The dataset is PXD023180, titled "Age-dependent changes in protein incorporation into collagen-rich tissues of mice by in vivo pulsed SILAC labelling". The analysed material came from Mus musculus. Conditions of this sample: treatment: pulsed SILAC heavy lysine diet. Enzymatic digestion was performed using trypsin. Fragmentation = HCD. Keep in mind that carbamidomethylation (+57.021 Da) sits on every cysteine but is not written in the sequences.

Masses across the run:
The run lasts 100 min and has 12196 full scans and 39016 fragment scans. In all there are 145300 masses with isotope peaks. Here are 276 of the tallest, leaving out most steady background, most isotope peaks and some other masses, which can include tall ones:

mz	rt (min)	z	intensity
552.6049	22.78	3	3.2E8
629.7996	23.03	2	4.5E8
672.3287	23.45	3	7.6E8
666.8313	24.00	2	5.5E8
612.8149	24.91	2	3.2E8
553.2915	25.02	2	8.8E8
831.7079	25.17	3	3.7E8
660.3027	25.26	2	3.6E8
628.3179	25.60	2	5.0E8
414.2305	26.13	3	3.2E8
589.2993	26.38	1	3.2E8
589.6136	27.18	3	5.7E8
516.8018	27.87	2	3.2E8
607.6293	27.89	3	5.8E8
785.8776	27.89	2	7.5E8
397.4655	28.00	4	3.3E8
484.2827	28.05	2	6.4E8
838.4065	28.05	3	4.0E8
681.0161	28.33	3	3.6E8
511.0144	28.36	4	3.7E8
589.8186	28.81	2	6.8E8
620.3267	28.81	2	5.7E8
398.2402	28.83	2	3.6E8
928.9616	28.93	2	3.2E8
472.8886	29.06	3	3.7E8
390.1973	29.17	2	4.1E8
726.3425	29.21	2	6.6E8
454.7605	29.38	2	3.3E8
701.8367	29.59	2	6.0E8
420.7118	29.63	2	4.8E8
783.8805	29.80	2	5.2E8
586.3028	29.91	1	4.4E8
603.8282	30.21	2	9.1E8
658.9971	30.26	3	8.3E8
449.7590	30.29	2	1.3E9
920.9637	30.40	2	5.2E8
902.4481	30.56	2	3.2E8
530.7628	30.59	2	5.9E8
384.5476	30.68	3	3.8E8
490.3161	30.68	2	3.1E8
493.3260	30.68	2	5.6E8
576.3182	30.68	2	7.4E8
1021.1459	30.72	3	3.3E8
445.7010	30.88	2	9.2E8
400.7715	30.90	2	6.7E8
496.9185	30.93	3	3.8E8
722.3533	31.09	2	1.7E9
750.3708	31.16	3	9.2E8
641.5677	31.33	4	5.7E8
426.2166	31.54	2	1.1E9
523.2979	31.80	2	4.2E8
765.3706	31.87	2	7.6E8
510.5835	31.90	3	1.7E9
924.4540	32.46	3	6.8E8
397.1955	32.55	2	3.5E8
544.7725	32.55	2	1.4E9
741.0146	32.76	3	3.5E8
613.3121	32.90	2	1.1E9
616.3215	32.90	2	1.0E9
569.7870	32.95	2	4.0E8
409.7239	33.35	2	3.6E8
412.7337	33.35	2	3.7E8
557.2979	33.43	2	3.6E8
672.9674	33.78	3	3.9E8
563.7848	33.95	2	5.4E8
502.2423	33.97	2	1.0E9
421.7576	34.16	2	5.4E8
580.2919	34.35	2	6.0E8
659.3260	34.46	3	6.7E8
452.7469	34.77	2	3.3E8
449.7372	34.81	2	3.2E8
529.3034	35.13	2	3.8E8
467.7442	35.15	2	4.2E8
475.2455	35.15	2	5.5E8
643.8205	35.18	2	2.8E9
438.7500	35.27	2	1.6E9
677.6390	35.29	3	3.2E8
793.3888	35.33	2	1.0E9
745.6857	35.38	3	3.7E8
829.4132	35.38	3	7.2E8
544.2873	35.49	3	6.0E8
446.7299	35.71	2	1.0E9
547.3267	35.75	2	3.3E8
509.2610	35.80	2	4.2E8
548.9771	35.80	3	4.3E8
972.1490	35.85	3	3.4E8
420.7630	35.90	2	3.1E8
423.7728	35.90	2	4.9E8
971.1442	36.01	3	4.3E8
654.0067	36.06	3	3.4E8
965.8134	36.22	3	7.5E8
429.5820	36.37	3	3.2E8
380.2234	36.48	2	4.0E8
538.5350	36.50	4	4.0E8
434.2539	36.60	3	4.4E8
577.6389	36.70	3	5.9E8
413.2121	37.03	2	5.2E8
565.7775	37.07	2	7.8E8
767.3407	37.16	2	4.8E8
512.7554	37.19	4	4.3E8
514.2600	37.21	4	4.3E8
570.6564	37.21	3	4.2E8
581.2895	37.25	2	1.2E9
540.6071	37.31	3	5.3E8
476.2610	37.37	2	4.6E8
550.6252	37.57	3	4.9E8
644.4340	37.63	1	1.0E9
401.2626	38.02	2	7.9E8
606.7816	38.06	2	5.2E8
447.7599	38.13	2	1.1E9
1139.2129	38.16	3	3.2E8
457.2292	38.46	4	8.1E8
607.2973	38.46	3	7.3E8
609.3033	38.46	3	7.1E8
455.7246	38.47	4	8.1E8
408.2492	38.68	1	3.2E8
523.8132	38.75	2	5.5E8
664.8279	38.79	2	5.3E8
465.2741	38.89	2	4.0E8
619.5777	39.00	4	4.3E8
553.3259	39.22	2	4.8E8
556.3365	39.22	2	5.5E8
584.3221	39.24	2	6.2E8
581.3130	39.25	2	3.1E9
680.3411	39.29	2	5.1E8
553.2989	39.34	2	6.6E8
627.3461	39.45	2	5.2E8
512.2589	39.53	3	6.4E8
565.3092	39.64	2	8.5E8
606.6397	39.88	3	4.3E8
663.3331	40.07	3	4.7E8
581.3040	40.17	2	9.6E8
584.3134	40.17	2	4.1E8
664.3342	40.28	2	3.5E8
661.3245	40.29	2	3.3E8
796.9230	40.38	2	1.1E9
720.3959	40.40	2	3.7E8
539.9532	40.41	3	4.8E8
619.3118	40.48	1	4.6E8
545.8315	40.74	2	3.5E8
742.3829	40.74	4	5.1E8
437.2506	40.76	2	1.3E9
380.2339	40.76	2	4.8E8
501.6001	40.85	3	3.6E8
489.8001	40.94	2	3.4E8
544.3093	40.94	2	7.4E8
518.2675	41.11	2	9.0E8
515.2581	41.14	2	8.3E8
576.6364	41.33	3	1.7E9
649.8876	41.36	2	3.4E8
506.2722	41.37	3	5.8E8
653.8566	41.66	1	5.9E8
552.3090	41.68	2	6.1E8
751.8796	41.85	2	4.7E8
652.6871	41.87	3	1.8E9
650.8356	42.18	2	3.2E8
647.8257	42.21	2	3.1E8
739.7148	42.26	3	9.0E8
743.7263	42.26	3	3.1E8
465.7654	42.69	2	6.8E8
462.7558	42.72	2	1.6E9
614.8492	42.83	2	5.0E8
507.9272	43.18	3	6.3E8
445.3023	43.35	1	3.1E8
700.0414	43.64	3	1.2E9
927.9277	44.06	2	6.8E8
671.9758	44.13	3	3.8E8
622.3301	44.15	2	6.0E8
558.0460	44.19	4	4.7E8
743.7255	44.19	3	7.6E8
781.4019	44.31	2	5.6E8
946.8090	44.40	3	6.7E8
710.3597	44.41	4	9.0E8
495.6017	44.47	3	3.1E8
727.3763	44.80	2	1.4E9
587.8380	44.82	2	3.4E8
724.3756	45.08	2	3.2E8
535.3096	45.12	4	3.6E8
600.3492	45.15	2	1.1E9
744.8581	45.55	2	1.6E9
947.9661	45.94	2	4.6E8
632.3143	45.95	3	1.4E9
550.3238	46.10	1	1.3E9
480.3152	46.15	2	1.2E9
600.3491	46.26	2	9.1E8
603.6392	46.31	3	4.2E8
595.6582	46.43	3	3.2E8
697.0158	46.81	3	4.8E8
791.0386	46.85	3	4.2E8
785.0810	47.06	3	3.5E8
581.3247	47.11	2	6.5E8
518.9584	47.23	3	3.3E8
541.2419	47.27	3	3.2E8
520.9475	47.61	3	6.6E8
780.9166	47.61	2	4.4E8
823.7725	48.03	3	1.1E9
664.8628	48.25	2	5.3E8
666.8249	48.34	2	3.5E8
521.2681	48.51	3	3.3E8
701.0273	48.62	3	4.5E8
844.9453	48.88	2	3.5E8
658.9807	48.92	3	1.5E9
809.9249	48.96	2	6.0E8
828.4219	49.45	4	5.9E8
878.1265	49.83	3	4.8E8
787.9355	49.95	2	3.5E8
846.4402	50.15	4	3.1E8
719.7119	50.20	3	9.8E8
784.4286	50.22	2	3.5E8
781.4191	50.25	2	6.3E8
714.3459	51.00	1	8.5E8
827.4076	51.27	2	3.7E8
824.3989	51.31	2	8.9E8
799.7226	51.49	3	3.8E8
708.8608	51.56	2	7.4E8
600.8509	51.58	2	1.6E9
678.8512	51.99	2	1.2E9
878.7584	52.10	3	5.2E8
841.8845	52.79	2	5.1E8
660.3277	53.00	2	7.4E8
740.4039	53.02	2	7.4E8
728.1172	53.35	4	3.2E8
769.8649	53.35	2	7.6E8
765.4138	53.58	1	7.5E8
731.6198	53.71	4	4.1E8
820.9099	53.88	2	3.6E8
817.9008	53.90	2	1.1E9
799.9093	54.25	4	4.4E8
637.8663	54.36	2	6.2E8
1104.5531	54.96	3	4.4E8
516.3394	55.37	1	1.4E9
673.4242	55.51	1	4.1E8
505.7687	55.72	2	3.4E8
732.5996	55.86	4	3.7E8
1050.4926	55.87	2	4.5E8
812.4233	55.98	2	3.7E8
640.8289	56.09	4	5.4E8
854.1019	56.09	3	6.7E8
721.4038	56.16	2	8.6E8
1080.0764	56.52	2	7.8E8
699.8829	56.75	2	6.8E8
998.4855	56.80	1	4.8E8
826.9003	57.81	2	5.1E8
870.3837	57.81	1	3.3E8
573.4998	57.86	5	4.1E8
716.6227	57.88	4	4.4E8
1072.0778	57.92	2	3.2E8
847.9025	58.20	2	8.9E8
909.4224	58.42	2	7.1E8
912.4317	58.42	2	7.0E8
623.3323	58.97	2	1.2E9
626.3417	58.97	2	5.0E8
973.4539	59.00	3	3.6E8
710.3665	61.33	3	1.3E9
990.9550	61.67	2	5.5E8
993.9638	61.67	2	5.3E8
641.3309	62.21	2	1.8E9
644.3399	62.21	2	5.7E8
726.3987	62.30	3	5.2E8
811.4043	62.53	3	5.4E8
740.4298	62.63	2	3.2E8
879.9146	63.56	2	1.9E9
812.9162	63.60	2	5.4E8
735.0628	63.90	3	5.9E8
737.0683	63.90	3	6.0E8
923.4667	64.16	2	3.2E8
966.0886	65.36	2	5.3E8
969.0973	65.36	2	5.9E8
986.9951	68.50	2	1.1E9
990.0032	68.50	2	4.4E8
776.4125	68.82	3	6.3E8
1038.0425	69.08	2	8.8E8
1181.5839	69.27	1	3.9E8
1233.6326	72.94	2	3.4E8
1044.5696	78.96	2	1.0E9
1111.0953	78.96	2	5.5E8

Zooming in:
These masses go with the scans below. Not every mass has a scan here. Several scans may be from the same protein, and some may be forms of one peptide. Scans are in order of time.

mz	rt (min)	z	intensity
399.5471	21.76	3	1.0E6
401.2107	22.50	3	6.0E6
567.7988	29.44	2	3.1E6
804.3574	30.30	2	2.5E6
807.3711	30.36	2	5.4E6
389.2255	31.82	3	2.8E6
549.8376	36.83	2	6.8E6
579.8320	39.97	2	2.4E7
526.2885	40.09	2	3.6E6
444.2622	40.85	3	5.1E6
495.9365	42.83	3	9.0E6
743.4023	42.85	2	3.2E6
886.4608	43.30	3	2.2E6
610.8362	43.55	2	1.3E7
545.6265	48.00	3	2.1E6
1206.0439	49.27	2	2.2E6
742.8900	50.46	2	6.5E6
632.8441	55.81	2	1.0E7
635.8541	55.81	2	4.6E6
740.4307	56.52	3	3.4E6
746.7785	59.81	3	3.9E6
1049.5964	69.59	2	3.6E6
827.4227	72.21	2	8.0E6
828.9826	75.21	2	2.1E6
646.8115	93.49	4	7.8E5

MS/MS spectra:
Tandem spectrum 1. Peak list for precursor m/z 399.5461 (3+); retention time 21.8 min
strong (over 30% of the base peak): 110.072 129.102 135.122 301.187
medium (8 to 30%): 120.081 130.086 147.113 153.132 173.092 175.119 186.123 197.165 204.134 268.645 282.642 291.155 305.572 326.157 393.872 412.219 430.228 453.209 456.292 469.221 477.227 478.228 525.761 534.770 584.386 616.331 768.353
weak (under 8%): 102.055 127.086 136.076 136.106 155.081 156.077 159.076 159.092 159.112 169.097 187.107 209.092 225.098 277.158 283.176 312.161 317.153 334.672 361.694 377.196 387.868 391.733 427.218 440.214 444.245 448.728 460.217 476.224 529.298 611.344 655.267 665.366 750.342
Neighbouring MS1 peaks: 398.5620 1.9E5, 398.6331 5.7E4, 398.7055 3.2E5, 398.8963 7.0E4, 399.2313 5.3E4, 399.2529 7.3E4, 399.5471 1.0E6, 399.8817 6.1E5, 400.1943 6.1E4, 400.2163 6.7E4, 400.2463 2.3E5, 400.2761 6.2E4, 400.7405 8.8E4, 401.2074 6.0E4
Suggested sequence: KLSDHSVEPGK, 0.99
Source protein: Titin (Ttn, A2ASS6)
Explained peaks:
mz,ion
147.113,y1
204.134,y2
301.187,y3
430.228,y4
529.298,y5
616.331,y6
377.196,y7++
478.228,y9++
534.770,y10++
444.245,b4
291.155,b5++
334.672,b6++
448.728,b8++
525.761,b10++
129.102,y1-H2O
130.086,y1-NH3
186.123,y2-H2O
187.107,y2-NH3
283.176,y3-H2O
412.219,y4-H2O
469.221,y9-H2O++
427.218,b4-NH3
282.642,b5-NH3++
326.157,b6-NH3++
440.214,b8-NH3++
393.872,precursor-NH3+++
127.086,internal PG-CO
155.081,internal PG
225.098,internal HS
453.209,internal LSDH
102.055,E immonium
110.072,H immonium

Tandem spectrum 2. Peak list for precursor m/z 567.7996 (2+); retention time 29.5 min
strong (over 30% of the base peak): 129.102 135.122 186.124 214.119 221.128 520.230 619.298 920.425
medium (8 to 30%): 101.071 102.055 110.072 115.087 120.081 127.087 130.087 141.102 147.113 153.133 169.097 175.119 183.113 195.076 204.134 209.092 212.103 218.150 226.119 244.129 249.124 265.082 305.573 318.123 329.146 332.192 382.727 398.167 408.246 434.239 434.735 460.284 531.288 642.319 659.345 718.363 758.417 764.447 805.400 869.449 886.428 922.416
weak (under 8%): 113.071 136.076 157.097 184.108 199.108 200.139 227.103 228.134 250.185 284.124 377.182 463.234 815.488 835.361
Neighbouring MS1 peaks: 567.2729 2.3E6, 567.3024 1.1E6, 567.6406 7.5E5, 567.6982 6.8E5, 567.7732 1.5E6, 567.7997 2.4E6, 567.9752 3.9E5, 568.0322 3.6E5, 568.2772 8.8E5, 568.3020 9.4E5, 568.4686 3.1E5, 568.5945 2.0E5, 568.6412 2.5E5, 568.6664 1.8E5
Suggested sequence: TFQVQNNVGK, 0.98
Source protein: Titin (Ttn, A2ASS6)
Explained peaks:
mz,ion
147.113,y1
204.134,y2
531.288,y5
659.345,y6
758.417,y7
249.124,b2
377.182,b3
129.102,y1-H2O
130.087,y1-NH3
186.124,y2-H2O
642.319,y6-NH3
869.449,y8-NH3
221.128,a2
101.071,Q immonium
120.081,F immonium

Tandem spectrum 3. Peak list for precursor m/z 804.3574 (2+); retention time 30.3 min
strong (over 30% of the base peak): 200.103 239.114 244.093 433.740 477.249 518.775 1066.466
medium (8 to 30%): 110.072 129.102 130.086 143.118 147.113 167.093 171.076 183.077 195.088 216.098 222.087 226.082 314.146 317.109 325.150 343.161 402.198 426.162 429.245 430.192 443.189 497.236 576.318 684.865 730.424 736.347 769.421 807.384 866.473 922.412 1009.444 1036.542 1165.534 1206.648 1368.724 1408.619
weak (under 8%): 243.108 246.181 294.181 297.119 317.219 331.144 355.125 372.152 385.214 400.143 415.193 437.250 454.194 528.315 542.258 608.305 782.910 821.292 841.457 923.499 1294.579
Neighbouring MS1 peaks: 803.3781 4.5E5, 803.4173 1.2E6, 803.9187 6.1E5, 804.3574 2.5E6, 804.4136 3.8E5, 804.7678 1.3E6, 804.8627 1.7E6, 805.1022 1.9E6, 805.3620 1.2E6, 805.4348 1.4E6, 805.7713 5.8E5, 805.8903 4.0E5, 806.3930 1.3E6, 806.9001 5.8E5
Suggested sequence: AQNEVGSDACVCAVK, 0.90
Source protein: Titin (Ttn, A2ASS6)
Explained peaks:
mz,ion
147.113,y1
246.181,y2
317.219,y3
477.249,y4
576.318,y5
736.347,y6
807.384,y7
922.412,y8
1009.444,y9
1066.466,y10
1165.534,y11
1294.579,y12
1408.619,y13
200.103,b2
314.146,b3
443.189,b4
542.258,b5
129.102,y1-H2O
130.086,y1-NH3
183.077,b2-NH3
297.119,b3-NH3
426.162,b4-NH3
415.193,a4
325.150,internal NEV-H2O
331.144,internal ACV
343.161,internal NEV
372.152,internal QNE

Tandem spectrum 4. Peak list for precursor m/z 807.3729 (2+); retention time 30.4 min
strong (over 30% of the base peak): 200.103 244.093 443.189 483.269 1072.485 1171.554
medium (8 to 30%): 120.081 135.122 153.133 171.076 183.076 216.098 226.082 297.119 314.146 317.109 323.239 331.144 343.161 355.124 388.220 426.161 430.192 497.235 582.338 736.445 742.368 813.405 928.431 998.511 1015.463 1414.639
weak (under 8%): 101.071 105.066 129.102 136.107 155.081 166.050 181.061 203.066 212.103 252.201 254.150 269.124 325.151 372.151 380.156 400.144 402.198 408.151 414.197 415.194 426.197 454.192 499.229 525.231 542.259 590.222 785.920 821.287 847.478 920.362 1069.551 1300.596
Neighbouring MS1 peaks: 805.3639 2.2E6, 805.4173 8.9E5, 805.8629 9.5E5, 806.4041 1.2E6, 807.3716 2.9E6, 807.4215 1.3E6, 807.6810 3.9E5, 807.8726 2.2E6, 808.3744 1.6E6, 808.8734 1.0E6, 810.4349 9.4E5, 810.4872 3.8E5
Relative to scan 3, this peptide measures about 6.03 Da heavier. Shared peaks include scan 3's b2, b3, b4 and b5. Shifted by that mass: that scan's y4 to 483.269, y5 to 582.338, y6 to 742.368, y7 to 813.405, y8 to 928.431.
Suggested sequence: AQNEVGSDACVCAVK(+6), 0.99
Source protein: Titin (Ttn, A2ASS6)
Explained peaks:
mz,ion
153.133,y1
252.201,y2
323.239,y3
483.269,y4
582.338,y5
742.368,y6
813.405,y7
928.431,y8
1015.463,y9
1072.485,y10
1171.554,y11
1300.596,y12
1414.639,y13
200.103,b2
314.146,b3
443.189,b4
542.259,b5
135.122,y1-H2O
136.107,y1-NH3
499.229,y9-H2O++
183.076,b2-NH3
297.119,b3-NH3
426.161,b4-NH3
525.231,b5-NH3
415.194,a4
203.066,internal SD
216.098,internal NE-CO
226.082,internal NE-H2O
244.093,internal NE
325.151,internal NEV-H2O
331.144,internal ACV
343.161,internal NEV
372.151,internal QNE
101.071,Q immonium

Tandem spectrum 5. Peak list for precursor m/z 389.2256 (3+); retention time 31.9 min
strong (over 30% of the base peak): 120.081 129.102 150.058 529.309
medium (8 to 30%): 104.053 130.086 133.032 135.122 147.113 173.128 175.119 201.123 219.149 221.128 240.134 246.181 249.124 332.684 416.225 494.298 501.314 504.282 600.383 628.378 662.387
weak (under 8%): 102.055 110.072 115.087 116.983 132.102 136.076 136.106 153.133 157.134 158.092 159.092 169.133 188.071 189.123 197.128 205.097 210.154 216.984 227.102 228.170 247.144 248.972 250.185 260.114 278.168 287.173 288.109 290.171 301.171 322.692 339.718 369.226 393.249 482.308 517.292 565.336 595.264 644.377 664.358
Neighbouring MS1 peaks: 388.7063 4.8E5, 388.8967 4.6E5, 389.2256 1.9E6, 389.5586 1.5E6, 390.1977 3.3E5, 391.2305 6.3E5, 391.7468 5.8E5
Suggested sequence: FVKEPATFVK, 0.99
Source protein: Titin (Ttn, A2ASS6)
Explained peaks:
mz,ion
147.113,y1
246.181,y2
393.249,y3
197.128,y3++
494.298,y4
565.336,y5
662.387,y6
247.144,b2
504.282,b4
301.171,b5++
129.102,y1-H2O
130.086,y1-NH3
228.170,y2-H2O
644.377,y6-H2O
322.692,y6-H2O++
219.149,a2
102.055,E immonium
120.081,F immonium

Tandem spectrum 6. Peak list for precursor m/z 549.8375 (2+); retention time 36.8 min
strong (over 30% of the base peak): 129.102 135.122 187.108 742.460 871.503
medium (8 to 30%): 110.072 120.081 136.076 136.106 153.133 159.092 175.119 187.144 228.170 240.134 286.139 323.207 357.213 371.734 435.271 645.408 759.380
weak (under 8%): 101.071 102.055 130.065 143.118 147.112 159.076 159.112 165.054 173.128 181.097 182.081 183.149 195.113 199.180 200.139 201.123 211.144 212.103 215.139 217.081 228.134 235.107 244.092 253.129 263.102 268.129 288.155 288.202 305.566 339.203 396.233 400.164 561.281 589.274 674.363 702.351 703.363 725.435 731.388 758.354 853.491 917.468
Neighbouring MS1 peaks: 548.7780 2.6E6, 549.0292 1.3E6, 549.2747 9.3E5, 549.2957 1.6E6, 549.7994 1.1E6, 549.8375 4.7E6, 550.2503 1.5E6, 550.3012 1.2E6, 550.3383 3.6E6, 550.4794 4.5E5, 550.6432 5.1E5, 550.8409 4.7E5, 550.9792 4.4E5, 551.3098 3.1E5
Suggested sequence: VKEPPIFIR, 0.99
Source protein: Titin (Ttn, A2ASS6)
Explained peaks:
mz,ion
175.119,y1
288.202,y2
435.271,y3
645.408,y5
323.207,y5++
742.460,y6
371.734,y6++
871.503,y7
228.170,b2
357.213,b3
725.435,y6-NH3
853.491,y7-H2O
211.144,b2-NH3
339.203,b3-H2O
102.055,E immonium
120.081,F immonium

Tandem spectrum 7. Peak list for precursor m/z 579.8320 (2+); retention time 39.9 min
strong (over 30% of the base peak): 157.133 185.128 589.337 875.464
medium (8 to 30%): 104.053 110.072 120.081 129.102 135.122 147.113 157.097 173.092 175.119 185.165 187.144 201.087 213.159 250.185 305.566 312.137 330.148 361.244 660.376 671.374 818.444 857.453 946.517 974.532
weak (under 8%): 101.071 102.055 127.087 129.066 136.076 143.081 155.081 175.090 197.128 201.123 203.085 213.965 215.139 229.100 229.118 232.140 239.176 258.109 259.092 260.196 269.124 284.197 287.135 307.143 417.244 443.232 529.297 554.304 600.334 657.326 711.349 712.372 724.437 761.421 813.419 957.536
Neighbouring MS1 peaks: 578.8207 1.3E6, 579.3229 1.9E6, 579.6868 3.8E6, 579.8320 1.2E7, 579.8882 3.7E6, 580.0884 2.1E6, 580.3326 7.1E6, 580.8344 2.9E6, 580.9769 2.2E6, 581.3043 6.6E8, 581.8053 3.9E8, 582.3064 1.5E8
Suggested sequence: ALVGGTAPMTIK, 0.99
Source protein: Titin (Ttn, A2ASS6)
Explained peaks:
mz,ion
147.113,y1
260.196,y2
361.244,y3
589.337,y5
660.376,y6
761.421,y7
818.444,y8
875.464,y9
974.532,y10
185.128,b2
284.197,b3
129.102,y1-H2O
857.453,y9-H2O
157.133,a2
155.081,internal TA-H2O
157.097,internal VG
173.092,internal TA
185.165,internal LV-CO
187.144,internal TI-CO
197.128,internal TI-H2O
213.159,internal LV
215.139,internal TI
229.100,internal PM
287.135,internal GGTA
312.137,internal PMT-H2O
330.148,internal PMT
443.232,internal PMTI
104.053,M immonium

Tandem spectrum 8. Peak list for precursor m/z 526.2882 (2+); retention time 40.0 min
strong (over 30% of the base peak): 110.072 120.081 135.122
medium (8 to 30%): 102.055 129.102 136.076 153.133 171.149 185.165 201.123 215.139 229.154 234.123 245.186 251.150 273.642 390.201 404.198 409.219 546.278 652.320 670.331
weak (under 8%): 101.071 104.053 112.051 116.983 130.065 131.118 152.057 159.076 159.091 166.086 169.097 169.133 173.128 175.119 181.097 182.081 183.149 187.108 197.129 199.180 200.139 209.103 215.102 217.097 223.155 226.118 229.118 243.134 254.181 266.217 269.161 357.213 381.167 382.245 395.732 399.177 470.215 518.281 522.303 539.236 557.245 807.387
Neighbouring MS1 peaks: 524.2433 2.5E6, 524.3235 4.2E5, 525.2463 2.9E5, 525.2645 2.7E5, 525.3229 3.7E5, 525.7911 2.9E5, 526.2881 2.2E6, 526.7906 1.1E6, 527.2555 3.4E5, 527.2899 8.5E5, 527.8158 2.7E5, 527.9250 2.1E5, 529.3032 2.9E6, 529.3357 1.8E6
Suggested sequence: NFHASIHIL, 0.99
Source protein: Titin (Ttn, A2ASS6)
Explained peaks:
mz,ion
245.186,y2
382.245,y3
395.732,y7++
399.177,b3
470.215,b4
557.245,b5
670.331,b6
807.387,b7
404.198,b7++
381.167,b3-H2O
539.236,b5-H2O
652.320,b6-H2O
234.123,a2
409.219,internal HASI
110.072,H immonium
120.081,F immonium

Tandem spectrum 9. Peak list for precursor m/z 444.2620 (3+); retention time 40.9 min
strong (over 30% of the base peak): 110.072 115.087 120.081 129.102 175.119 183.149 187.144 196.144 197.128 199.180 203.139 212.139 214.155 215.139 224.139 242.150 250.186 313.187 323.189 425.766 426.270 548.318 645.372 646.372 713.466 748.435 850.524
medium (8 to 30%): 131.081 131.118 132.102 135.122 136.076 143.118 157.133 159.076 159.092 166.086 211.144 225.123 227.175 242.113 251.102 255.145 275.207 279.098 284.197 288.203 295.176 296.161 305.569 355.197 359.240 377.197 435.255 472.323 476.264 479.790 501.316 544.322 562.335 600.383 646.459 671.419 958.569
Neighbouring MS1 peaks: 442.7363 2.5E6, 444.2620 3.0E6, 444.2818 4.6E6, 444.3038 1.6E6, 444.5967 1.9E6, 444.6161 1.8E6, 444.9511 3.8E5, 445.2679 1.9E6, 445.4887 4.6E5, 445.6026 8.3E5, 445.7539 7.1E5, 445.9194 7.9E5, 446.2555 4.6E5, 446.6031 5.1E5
Suggested sequence: TGTLPISVTWKK, 0.85
Source protein: Titin (Ttn, A2ASS6)
Explained peaks:
mz,ion
275.207,y2
562.335,y4
748.435,y6
958.569,y8
479.790,y8++
159.076,b2
129.102,y1-H2O
544.322,y4-H2O
242.113,b3-H2O
355.197,b4-H2O
131.081,a2
159.092,W immonium

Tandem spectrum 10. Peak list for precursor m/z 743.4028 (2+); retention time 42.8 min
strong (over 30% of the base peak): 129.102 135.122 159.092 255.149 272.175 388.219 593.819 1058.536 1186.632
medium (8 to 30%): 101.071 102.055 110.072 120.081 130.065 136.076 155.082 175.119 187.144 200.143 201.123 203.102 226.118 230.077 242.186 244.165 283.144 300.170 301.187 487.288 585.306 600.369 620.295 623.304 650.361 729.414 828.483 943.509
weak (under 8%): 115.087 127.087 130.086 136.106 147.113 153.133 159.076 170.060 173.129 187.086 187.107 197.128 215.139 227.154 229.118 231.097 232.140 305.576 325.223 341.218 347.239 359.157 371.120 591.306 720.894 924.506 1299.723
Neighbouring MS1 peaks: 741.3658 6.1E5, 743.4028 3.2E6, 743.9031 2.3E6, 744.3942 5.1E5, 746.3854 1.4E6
Suggested sequence: WLKDDVELVSGPK, 0.99
Source protein: Titin (Ttn, A2ASS6)
Explained peaks:
mz,ion
147.113,y1
244.165,y2
301.187,y3
388.219,y4
487.288,y5
600.369,y6
729.414,y7
828.483,y8
943.509,y9
1058.536,y10
1186.632,y11
593.819,y11++
1299.723,y12
650.361,y12++
300.170,b2
129.102,y1-H2O
130.086,y1-NH3
585.306,y11-NH3++
272.175,a2
127.087,internal GP-CO
155.082,internal GP
187.107,internal VS
201.123,internal VE-CO
229.118,internal VE
242.186,internal LK
359.157,internal KDD
102.055,E immonium
159.092,W immonium

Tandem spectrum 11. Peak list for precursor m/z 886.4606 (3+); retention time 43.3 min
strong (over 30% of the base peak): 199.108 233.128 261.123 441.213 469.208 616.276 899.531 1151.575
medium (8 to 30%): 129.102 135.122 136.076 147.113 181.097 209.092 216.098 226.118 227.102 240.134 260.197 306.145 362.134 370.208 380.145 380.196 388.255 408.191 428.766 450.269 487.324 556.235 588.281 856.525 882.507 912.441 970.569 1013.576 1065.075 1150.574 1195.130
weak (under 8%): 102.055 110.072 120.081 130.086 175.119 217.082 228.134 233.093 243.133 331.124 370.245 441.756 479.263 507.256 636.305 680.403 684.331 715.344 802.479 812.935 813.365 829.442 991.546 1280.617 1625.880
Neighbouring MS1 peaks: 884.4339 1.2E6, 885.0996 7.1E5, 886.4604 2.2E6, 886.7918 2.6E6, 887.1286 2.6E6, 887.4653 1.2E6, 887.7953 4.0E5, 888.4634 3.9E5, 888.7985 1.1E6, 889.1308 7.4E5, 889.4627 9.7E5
Suggested sequence: EPPYFVEKPQSQDVNPGTR(cit)VQLK, 0.40
Source protein: Titin (Ttn, A2ASS6), if the peptide is right
Explained peaks:
mz,ion
147.113,y1
260.197,y2
388.255,y3
487.324,y4
802.479,y7
899.531,y8
450.269,y8++
1013.576,y9
227.102,b2
129.102,y1-H2O
130.086,y1-NH3
370.245,y3-H2O
882.507,y8-NH3
441.756,y8-NH3++
209.092,b2-H2O
306.145,b3-H2O
469.208,b4-H2O
616.276,b5-H2O
715.344,b6-H2O
102.055,a1
199.108,a2
331.124,internal SQD
408.191,internal PYF
507.256,internal PYFV
556.235,internal PQSQD
636.305,internal PYFVE
120.081,F immonium
136.076,Y immonium

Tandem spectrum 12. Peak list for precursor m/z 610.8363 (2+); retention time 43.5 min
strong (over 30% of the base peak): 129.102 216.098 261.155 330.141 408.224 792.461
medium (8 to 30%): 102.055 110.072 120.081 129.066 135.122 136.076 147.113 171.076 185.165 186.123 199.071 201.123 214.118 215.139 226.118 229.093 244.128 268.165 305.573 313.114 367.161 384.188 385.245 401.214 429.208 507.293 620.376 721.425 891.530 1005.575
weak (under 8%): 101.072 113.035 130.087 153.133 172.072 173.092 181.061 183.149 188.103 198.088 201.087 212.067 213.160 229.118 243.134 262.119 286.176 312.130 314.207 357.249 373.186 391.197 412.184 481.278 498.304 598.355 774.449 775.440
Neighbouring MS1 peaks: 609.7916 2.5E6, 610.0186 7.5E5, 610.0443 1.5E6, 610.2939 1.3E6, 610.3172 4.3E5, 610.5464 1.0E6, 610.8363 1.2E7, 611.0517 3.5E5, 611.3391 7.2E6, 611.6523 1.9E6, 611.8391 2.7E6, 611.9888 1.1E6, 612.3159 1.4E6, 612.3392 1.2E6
Suggested sequence: TNNVATLVFNK, 0.99
Source protein: Titin (Ttn, A2ASS6)
Explained peaks:
mz,ion
147.113,y1
261.155,y2
408.224,y3
507.293,y4
620.376,y5
721.425,y6
792.461,y7
891.530,y8
1005.575,y9
216.098,b2
330.141,b3
429.208,b4
129.102,y1-H2O
130.087,y1-NH3
244.128,y2-NH3
391.197,y3-NH3
774.449,y7-H2O
775.440,y7-NH3
198.088,b2-H2O
199.071,b2-NH3
312.130,b3-H2O
313.114,b3-NH3
412.184,b4-NH3
188.103,a2
401.214,a4
173.092,internal AT
185.165,internal LV-CO
186.123,internal NV-CO
213.160,internal LV
214.118,internal NV
215.139,internal TL
229.093,internal NN
262.119,internal FN
268.165,internal ATL-H2O
286.176,internal ATL
314.207,internal TLV
385.245,internal VATL
120.081,F immonium

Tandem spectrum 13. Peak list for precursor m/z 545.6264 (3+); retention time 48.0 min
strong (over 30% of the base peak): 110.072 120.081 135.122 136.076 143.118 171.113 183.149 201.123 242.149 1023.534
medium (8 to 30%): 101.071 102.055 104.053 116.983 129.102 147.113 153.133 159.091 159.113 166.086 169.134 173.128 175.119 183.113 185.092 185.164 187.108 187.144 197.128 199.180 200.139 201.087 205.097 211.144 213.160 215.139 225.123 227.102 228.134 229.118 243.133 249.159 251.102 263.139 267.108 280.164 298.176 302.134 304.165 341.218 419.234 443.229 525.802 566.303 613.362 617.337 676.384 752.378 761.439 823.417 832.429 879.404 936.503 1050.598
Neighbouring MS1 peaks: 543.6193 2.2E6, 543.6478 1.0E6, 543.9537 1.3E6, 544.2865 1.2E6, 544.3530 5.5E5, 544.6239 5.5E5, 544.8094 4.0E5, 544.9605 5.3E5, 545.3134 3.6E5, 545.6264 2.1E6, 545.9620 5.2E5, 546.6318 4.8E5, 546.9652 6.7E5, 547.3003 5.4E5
Suggested sequence: VAGSSPISIAWFHEK(+6), 0.99
Source protein: Titin (Ttn, A2ASS6)
Explained peaks:
mz,ion
153.133,y1
419.234,y3
566.303,y4
752.378,y5
823.417,y6
936.503,y7
1023.534,y8
617.337,y10++
171.113,b2
228.134,b3
135.122,y1-H2O
143.118,a2
200.139,a3
280.164,internal SPI-H2O
298.176,internal SPI
102.055,E immonium
110.072,H immonium
120.081,F immonium
159.091,W immonium

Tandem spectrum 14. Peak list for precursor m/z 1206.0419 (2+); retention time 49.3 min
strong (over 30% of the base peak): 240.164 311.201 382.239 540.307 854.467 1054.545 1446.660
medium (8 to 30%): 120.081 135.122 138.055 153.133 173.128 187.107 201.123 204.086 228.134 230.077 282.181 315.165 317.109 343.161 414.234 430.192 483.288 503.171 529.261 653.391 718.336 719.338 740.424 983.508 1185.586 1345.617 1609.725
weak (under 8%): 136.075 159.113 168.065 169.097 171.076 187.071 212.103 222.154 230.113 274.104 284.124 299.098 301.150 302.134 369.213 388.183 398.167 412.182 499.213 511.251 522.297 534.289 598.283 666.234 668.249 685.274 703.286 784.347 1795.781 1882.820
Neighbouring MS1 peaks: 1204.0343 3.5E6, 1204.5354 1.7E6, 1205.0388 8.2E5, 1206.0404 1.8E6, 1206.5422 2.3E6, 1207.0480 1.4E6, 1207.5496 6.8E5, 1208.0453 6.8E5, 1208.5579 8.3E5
Suggested sequence: VSINDSGEYTCMAENSIGTAASK(+6), 0.99
Source protein: Titin (Ttn, A2ASS6)
Explained peaks:
mz,ion
153.133,y1
240.164,y2
311.201,y3
382.239,y4
483.288,y5
540.307,y6
653.391,y7
740.424,y8
854.467,y9
983.508,y10
1054.545,y11
1185.586,y12
1345.617,y13
1446.660,y14
1609.725,y15
1795.781,y17
1882.820,y18
187.107,b2
414.234,b4
529.261,b5
135.122,y1-H2O
222.154,y2-H2O
522.297,y6-H2O
169.097,b2-H2O
282.181,b3-H2O
511.251,b5-H2O
598.283,b6-H2O
784.347,b8-H2O
159.113,a2
173.128,internal SI-CO
187.071,internal GE
201.123,internal SI
212.103,internal GTA-H2O
228.134,internal IN
230.077,internal ND
230.113,internal GTA
274.104,internal SGE
299.098,internal NDS-H2O
301.150,internal GTAA
315.165,internal SIN
317.109,internal NDS
343.161,internal IND
430.192,internal SIND
136.075,Y immonium

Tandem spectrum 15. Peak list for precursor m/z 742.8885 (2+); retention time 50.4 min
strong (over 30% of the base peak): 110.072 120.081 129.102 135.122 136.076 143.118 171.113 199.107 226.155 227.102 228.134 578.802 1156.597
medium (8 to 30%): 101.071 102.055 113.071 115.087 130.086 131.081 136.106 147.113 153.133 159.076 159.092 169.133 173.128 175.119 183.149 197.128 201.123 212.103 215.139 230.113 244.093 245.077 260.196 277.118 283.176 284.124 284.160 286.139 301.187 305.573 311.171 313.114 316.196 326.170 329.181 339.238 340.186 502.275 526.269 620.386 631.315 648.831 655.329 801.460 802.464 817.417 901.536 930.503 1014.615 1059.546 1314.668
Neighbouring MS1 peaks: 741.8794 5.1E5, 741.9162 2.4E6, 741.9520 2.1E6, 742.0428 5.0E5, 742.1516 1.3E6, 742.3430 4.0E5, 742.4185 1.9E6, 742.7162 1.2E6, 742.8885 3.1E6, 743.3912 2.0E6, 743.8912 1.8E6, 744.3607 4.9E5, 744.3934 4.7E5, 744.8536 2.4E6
Suggested sequence: VAGTPELSVEWYK(+6), 0.99
Source protein: Titin (Ttn, A2ASS6)
Explained peaks:
mz,ion
153.133,y1
316.196,y2
502.275,y3
631.315,y4
817.417,y6
930.503,y7
1059.546,y8
1156.597,y9
578.802,y9++
1314.668,y11
171.113,b2
228.134,b3
329.181,b4
135.122,y1-H2O
136.106,y1-NH3
648.831,y11-H2O++
311.171,b4-H2O
143.118,a2
301.187,a4
212.103,internal AGT-H2O
230.113,internal AGT
340.186,internal PEL
655.329,internal PELSVE
102.055,E immonium
136.076,Y immonium
159.092,W immonium

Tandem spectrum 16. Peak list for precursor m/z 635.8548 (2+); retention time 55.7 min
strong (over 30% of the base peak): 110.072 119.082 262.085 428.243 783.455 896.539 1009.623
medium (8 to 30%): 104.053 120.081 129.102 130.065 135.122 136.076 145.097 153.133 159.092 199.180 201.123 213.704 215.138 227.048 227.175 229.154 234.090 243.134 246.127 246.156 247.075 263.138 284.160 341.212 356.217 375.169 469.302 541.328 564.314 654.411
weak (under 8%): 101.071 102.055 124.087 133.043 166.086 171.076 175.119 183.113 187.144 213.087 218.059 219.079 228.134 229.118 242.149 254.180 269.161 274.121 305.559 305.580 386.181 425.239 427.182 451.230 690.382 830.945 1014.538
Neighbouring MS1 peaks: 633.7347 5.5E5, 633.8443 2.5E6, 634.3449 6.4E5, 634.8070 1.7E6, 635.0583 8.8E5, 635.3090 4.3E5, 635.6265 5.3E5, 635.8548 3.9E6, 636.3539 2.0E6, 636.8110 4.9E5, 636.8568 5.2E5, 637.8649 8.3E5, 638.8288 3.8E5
Suggested sequence: TCILEILSSTK(+6), 0.99
Source protein: Titin (Ttn, A2ASS6)
Explained peaks:
mz,ion
153.133,y1
254.180,y2
341.212,y3
428.243,y4
541.328,y5
654.411,y6
783.455,y7
896.539,y8
1009.623,y9
262.085,b2
375.169,b3
135.122,y1-H2O
234.090,a2
356.217,internal ILE
469.302,internal ILEI
102.055,E immonium
133.043,C(cam) immonium

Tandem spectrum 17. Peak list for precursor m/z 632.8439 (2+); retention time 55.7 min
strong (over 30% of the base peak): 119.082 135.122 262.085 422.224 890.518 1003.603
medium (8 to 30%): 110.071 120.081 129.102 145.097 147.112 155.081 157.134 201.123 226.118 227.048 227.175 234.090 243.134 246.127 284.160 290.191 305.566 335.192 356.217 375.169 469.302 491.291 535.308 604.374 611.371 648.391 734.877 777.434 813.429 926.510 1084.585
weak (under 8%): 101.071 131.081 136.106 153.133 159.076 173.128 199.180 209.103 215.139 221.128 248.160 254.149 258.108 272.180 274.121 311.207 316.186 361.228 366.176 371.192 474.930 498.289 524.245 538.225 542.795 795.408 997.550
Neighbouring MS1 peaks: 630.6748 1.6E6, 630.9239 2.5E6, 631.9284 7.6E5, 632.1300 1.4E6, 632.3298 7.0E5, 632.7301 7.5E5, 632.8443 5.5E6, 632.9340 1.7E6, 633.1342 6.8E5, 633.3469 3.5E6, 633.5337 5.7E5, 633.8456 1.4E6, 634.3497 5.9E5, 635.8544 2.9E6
Compared with scan 16, this peptide measures about 6.02 Da lighter. The peaks in common include scan 16's b2 and b3. Shifted by that mass: scan 16's y1 to 147.112, y2 to 248.160, y3 to 335.192, y4 to 422.224, y5 to 535.308.
Suggested sequence: TCILEILSSTK, 0.99
Source protein: Titin (Ttn, A2ASS6)
Explained peaks:
mz,ion
147.112,y1
248.160,y2
335.192,y3
422.224,y4
535.308,y5
648.391,y6
777.434,y7
890.518,y8
1003.603,y9
262.085,b2
375.169,b3
129.102,y1-H2O
316.186,y6-NH3++
234.090,a2
356.217,internal ILE
469.302,internal ILEI

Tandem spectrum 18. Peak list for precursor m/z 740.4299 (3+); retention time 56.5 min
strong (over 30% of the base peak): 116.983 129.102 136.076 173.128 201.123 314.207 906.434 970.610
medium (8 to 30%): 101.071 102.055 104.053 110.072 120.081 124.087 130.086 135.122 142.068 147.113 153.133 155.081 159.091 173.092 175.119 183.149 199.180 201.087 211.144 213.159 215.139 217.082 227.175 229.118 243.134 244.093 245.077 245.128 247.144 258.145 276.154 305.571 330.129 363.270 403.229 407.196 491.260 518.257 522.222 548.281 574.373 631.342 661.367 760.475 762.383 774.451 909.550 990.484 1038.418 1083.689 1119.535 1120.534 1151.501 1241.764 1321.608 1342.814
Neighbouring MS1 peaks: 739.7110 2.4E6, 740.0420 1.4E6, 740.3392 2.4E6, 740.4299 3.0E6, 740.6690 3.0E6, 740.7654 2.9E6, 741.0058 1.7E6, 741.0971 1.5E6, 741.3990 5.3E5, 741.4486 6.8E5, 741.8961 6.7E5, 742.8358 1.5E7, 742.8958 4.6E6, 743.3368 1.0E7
Suggested sequence: SIILEGTYTGTLPISVTWK(+6)K(+6), 0.90
Source protein: Titin (Ttn, A2ASS6)
Explained peaks:
mz,ion
153.133,y1
574.373,y4
760.475,y6
970.610,y8
1083.689,y9
1241.764,y11
1342.814,y12
201.123,b2
314.207,b3
135.122,y1-H2O
173.128,a2
102.055,E immonium
136.076,Y immonium
159.091,W immonium

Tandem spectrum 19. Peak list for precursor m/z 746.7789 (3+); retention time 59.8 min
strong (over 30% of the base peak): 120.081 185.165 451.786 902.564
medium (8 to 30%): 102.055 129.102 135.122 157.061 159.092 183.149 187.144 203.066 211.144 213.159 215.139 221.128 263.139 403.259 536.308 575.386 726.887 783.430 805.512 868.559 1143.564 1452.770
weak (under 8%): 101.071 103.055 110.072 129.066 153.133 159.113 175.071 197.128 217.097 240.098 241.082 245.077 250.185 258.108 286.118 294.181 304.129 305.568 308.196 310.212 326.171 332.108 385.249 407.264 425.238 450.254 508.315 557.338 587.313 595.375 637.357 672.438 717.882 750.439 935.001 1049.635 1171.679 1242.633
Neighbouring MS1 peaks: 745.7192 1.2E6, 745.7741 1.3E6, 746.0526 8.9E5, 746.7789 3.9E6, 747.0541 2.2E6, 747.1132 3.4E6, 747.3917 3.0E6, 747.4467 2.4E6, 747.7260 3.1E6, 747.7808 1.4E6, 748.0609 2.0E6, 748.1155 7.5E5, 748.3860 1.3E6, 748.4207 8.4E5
Suggested sequence: VIVK(+6)EPPVFSSFPPIVETLK(+6), 0.99
Source protein: Titin (Ttn, A2ASS6)
Explained peaks:
mz,ion
153.133,y1
595.375,y5
805.512,y7
403.259,y7++
902.564,y8
451.786,y8++
1049.635,y9
213.159,b2
575.386,b5
672.438,b6
385.249,b7++
868.559,b8
508.315,b9++
135.122,y1-H2O
1171.679,b11-H2O
185.165,a2
157.061,internal SS-H2O
175.071,internal SS
183.149,internal PI-CO
187.144,internal TL-CO
197.128,internal PV
211.144,internal PI
215.139,internal TL
294.181,internal PPV
308.196,internal PPI
310.212,internal PIV
407.264,internal PPIV
536.308,internal PPIVE
637.357,internal PPIVET
102.055,E immonium
120.081,F immonium

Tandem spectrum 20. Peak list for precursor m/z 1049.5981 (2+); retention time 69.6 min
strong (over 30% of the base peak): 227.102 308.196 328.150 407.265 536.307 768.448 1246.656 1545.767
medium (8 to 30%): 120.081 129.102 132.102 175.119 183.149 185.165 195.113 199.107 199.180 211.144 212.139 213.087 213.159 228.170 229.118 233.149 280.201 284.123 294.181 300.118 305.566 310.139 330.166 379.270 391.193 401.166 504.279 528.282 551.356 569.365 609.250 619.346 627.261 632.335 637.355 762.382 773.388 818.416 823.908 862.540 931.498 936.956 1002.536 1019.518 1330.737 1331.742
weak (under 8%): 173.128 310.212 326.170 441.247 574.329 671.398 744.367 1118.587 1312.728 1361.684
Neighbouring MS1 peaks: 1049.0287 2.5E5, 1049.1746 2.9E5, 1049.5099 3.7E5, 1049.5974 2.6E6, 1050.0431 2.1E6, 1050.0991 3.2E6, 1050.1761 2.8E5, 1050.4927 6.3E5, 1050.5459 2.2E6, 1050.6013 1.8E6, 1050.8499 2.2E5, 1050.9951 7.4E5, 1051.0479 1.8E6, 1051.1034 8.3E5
Suggested sequence: VIVKEPPVFSSFPPIVETL, 0.90
Source protein: Titin (Ttn, A2ASS6)
Explained peaks:
mz,ion
132.102,y1
233.149,y2
671.398,y6
768.448,y7
213.159,b2
569.365,b5
862.540,b8
1330.737,b12
551.356,b5-H2O
1312.728,b12-H2O
185.165,a2
294.181,internal PPV
308.196,internal PPI
310.212,internal PIV
330.166,internal VET
407.265,internal PPIV
441.247,internal PPVF
528.282,internal PPVFS
536.307,internal PPIVE
637.355,internal PPIVET
120.081,F immonium
1331.742,b12 iso1

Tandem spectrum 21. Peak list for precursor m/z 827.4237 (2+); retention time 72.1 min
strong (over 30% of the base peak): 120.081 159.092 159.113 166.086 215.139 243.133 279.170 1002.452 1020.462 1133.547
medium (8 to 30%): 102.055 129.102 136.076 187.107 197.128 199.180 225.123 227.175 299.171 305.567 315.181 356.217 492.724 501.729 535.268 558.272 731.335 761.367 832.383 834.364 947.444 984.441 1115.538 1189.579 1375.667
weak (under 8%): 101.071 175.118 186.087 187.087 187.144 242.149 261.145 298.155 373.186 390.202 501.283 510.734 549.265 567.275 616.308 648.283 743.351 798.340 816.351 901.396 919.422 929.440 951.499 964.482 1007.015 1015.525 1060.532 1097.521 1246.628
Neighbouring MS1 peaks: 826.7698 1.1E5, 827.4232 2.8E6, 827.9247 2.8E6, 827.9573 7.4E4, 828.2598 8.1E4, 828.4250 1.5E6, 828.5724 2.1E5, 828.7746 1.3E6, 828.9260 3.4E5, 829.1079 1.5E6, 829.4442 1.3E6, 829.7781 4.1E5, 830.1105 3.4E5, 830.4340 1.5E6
Suggested sequence: SVWKDDTSTILELF, 0.99
Source protein: Titin (Ttn, A2ASS6)
Explained peaks:
mz,ion
166.086,y1
279.170,y2
187.107,b2
373.186,b3
501.283,b4
616.308,b5
731.335,b6
832.383,b7
919.422,b8
1020.462,b9
510.734,b9++
1133.547,b10
567.275,b10++
1246.628,b11
1375.667,b12
390.202,y3-H2O
901.396,b8-H2O
1002.452,b9-H2O
501.729,b9-H2O++
1115.538,b10-H2O
558.272,b10-H2O++
159.113,a2
187.144,internal TI-CO
197.128,internal TI-H2O
199.180,internal IL-CO
215.139,internal TI
225.123,internal LE-H2O
227.175,internal IL
243.133,internal LE
315.181,internal WK
356.217,internal ILE
102.055,E immonium
120.081,F immonium
159.092,W immonium

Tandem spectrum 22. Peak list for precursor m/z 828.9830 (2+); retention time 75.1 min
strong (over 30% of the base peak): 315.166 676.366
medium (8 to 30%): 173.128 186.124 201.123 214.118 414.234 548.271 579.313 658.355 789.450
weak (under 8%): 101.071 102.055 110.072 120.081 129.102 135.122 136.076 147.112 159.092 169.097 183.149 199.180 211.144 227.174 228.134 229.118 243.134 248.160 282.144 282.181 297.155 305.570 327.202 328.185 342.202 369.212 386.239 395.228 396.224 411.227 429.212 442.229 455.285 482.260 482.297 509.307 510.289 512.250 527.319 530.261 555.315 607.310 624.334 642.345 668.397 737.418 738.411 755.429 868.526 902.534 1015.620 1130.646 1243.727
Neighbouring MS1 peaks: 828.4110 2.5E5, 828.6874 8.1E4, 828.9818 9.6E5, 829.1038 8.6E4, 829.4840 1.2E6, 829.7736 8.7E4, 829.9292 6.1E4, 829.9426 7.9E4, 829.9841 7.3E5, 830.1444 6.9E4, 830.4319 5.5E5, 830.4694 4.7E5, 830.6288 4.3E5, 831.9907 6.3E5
Suggested sequence: SINVLDLIIPPSFTK, 0.99
Source protein: Titin (Ttn, A2ASS6)
Explained peaks:
mz,ion
147.112,y1
248.160,y2
395.228,y3
482.260,y4
579.313,y5
676.366,y6
789.450,y7
902.534,y8
1015.620,y9
1130.646,y10
1243.727,y11
201.123,b2
315.166,b3
414.234,b4
527.319,b5
642.345,b6
755.429,b7
129.102,y1-H2O
658.355,y6-H2O
297.155,b3-H2O
396.224,b4-H2O
509.307,b5-H2O
510.289,b5-NH3
624.334,b6-H2O
737.418,b7-H2O
173.128,a2
386.239,a4
183.149,internal IP-CO
186.124,internal NV-CO
199.180,internal LI-CO
211.144,internal IP
214.118,internal NV
227.174,internal LI
228.134,internal IN
229.118,internal LD
282.144,internal PPS
327.202,internal INV
328.185,internal VLD
342.202,internal LDL
429.212,internal PPSF
442.229,internal NVLD
455.285,internal LDLI
530.261,internal PPSFT
120.081,F immonium

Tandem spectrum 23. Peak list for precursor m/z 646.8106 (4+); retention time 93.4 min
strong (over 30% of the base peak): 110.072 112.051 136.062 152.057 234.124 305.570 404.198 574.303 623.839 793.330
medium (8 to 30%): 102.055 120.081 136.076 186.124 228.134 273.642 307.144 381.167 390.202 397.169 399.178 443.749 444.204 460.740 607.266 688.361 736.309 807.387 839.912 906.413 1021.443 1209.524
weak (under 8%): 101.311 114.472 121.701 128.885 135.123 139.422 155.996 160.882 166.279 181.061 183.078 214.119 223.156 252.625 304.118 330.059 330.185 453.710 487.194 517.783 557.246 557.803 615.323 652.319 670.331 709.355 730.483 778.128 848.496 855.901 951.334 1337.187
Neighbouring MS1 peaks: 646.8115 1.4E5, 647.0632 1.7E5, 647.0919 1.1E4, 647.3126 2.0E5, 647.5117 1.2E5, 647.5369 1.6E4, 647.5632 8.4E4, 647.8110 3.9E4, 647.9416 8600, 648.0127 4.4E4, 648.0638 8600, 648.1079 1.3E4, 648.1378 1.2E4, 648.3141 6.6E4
Compared with scan 8, this peptide measures about 1532.65 Da heavier. Shared peaks include scan 8's b3, b5, b6, b7 and b7++.
Suggested sequence: NFHASIHILNVESTDIGEYHCK, 0.99
Source protein: Titin (Ttn, A2ASS6)
Explained peaks:
mz,ion
307.144,y2
444.204,y3
607.266,y4
736.309,y5
793.330,y6
397.169,y6++
906.413,y7
453.710,y7++
1021.443,y8
1209.524,y10
399.178,b3
557.246,b5
670.331,b6
807.387,b7
404.198,b7++
460.740,b8++
574.303,b10++
623.839,b11++
688.361,b12++
839.912,b15++
381.167,b3-H2O
652.319,b6-H2O
615.323,b11-NH3++
234.124,a2
186.124,internal NV-CO
214.119,internal NV
228.134,internal LN
487.194,internal GEYH
102.055,E immonium
110.072,H immonium
120.081,F immonium
136.076,Y immonium

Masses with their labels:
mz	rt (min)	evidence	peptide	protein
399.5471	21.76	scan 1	KLSDHSVEPGK	Ttn
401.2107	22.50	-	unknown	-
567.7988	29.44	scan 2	TFQVQNNVGK	Ttn
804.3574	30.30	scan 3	AQNEVGSDACVCAVK	Ttn
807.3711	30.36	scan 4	AQNEVGSDACVCAVK(+6)	Ttn
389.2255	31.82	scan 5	FVKEPATFVK	Ttn
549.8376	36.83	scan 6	VKEPPIFIR	Ttn
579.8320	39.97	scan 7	ALVGGTAPMTIK	Ttn
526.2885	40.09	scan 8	NFHASIHIL	Ttn
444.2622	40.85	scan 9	TGTLPISVTWKK	Ttn
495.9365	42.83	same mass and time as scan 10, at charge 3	WLKDDVELVSGPK	Ttn
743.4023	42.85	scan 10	WLKDDVELVSGPK	Ttn
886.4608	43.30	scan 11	EPPYFVEKPQSQDVNPGTR(cit)VQLK (only a guess)	Ttn, if the peptide is right
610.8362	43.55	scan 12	TNNVATLVFNK	Ttn
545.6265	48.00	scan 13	VAGSSPISIAWFHEK(+6)	Ttn
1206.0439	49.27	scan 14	VSINDSGEYTCMAENSIGTAASK(+6)	Ttn
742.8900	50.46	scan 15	VAGTPELSVEWYK(+6)	Ttn
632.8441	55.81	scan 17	TCILEILSSTK	Ttn
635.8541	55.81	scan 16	TCILEILSSTK(+6)	Ttn
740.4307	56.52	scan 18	SIILEGTYTGTLPISVTWK(+6)K(+6)	Ttn
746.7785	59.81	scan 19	VIVK(+6)EPPVFSSFPPIVETLK(+6)	Ttn
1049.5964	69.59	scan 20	VIVKEPPVFSSFPPIVETL	Ttn
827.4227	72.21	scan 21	SVWKDDTSTILELF	Ttn
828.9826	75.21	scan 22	SINVLDLIIPPSFTK	Ttn
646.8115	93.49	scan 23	NFHASIHILNVESTDIGEYHCK	Ttn

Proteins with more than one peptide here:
- Scans 1, 2, 3, 4, 5, 6, 7, 8, 9, 10, 12, 13, 14, 15, 16, 17, 18, 19, 20, 21, 22 and 23: 20 peptides of Titin (Ttn, A2ASS6). These scans cover residues 5553-5567, 5677-5688, 5703-5716, 5839-5847, 6251-6263, 6399-6418, 6457-6493, 6615-6627, 6663-6672, 6711-6725, 6869-6909, 6928-6938 and 7018-7051 of its 35213 residues. Scan 11 may belong here too.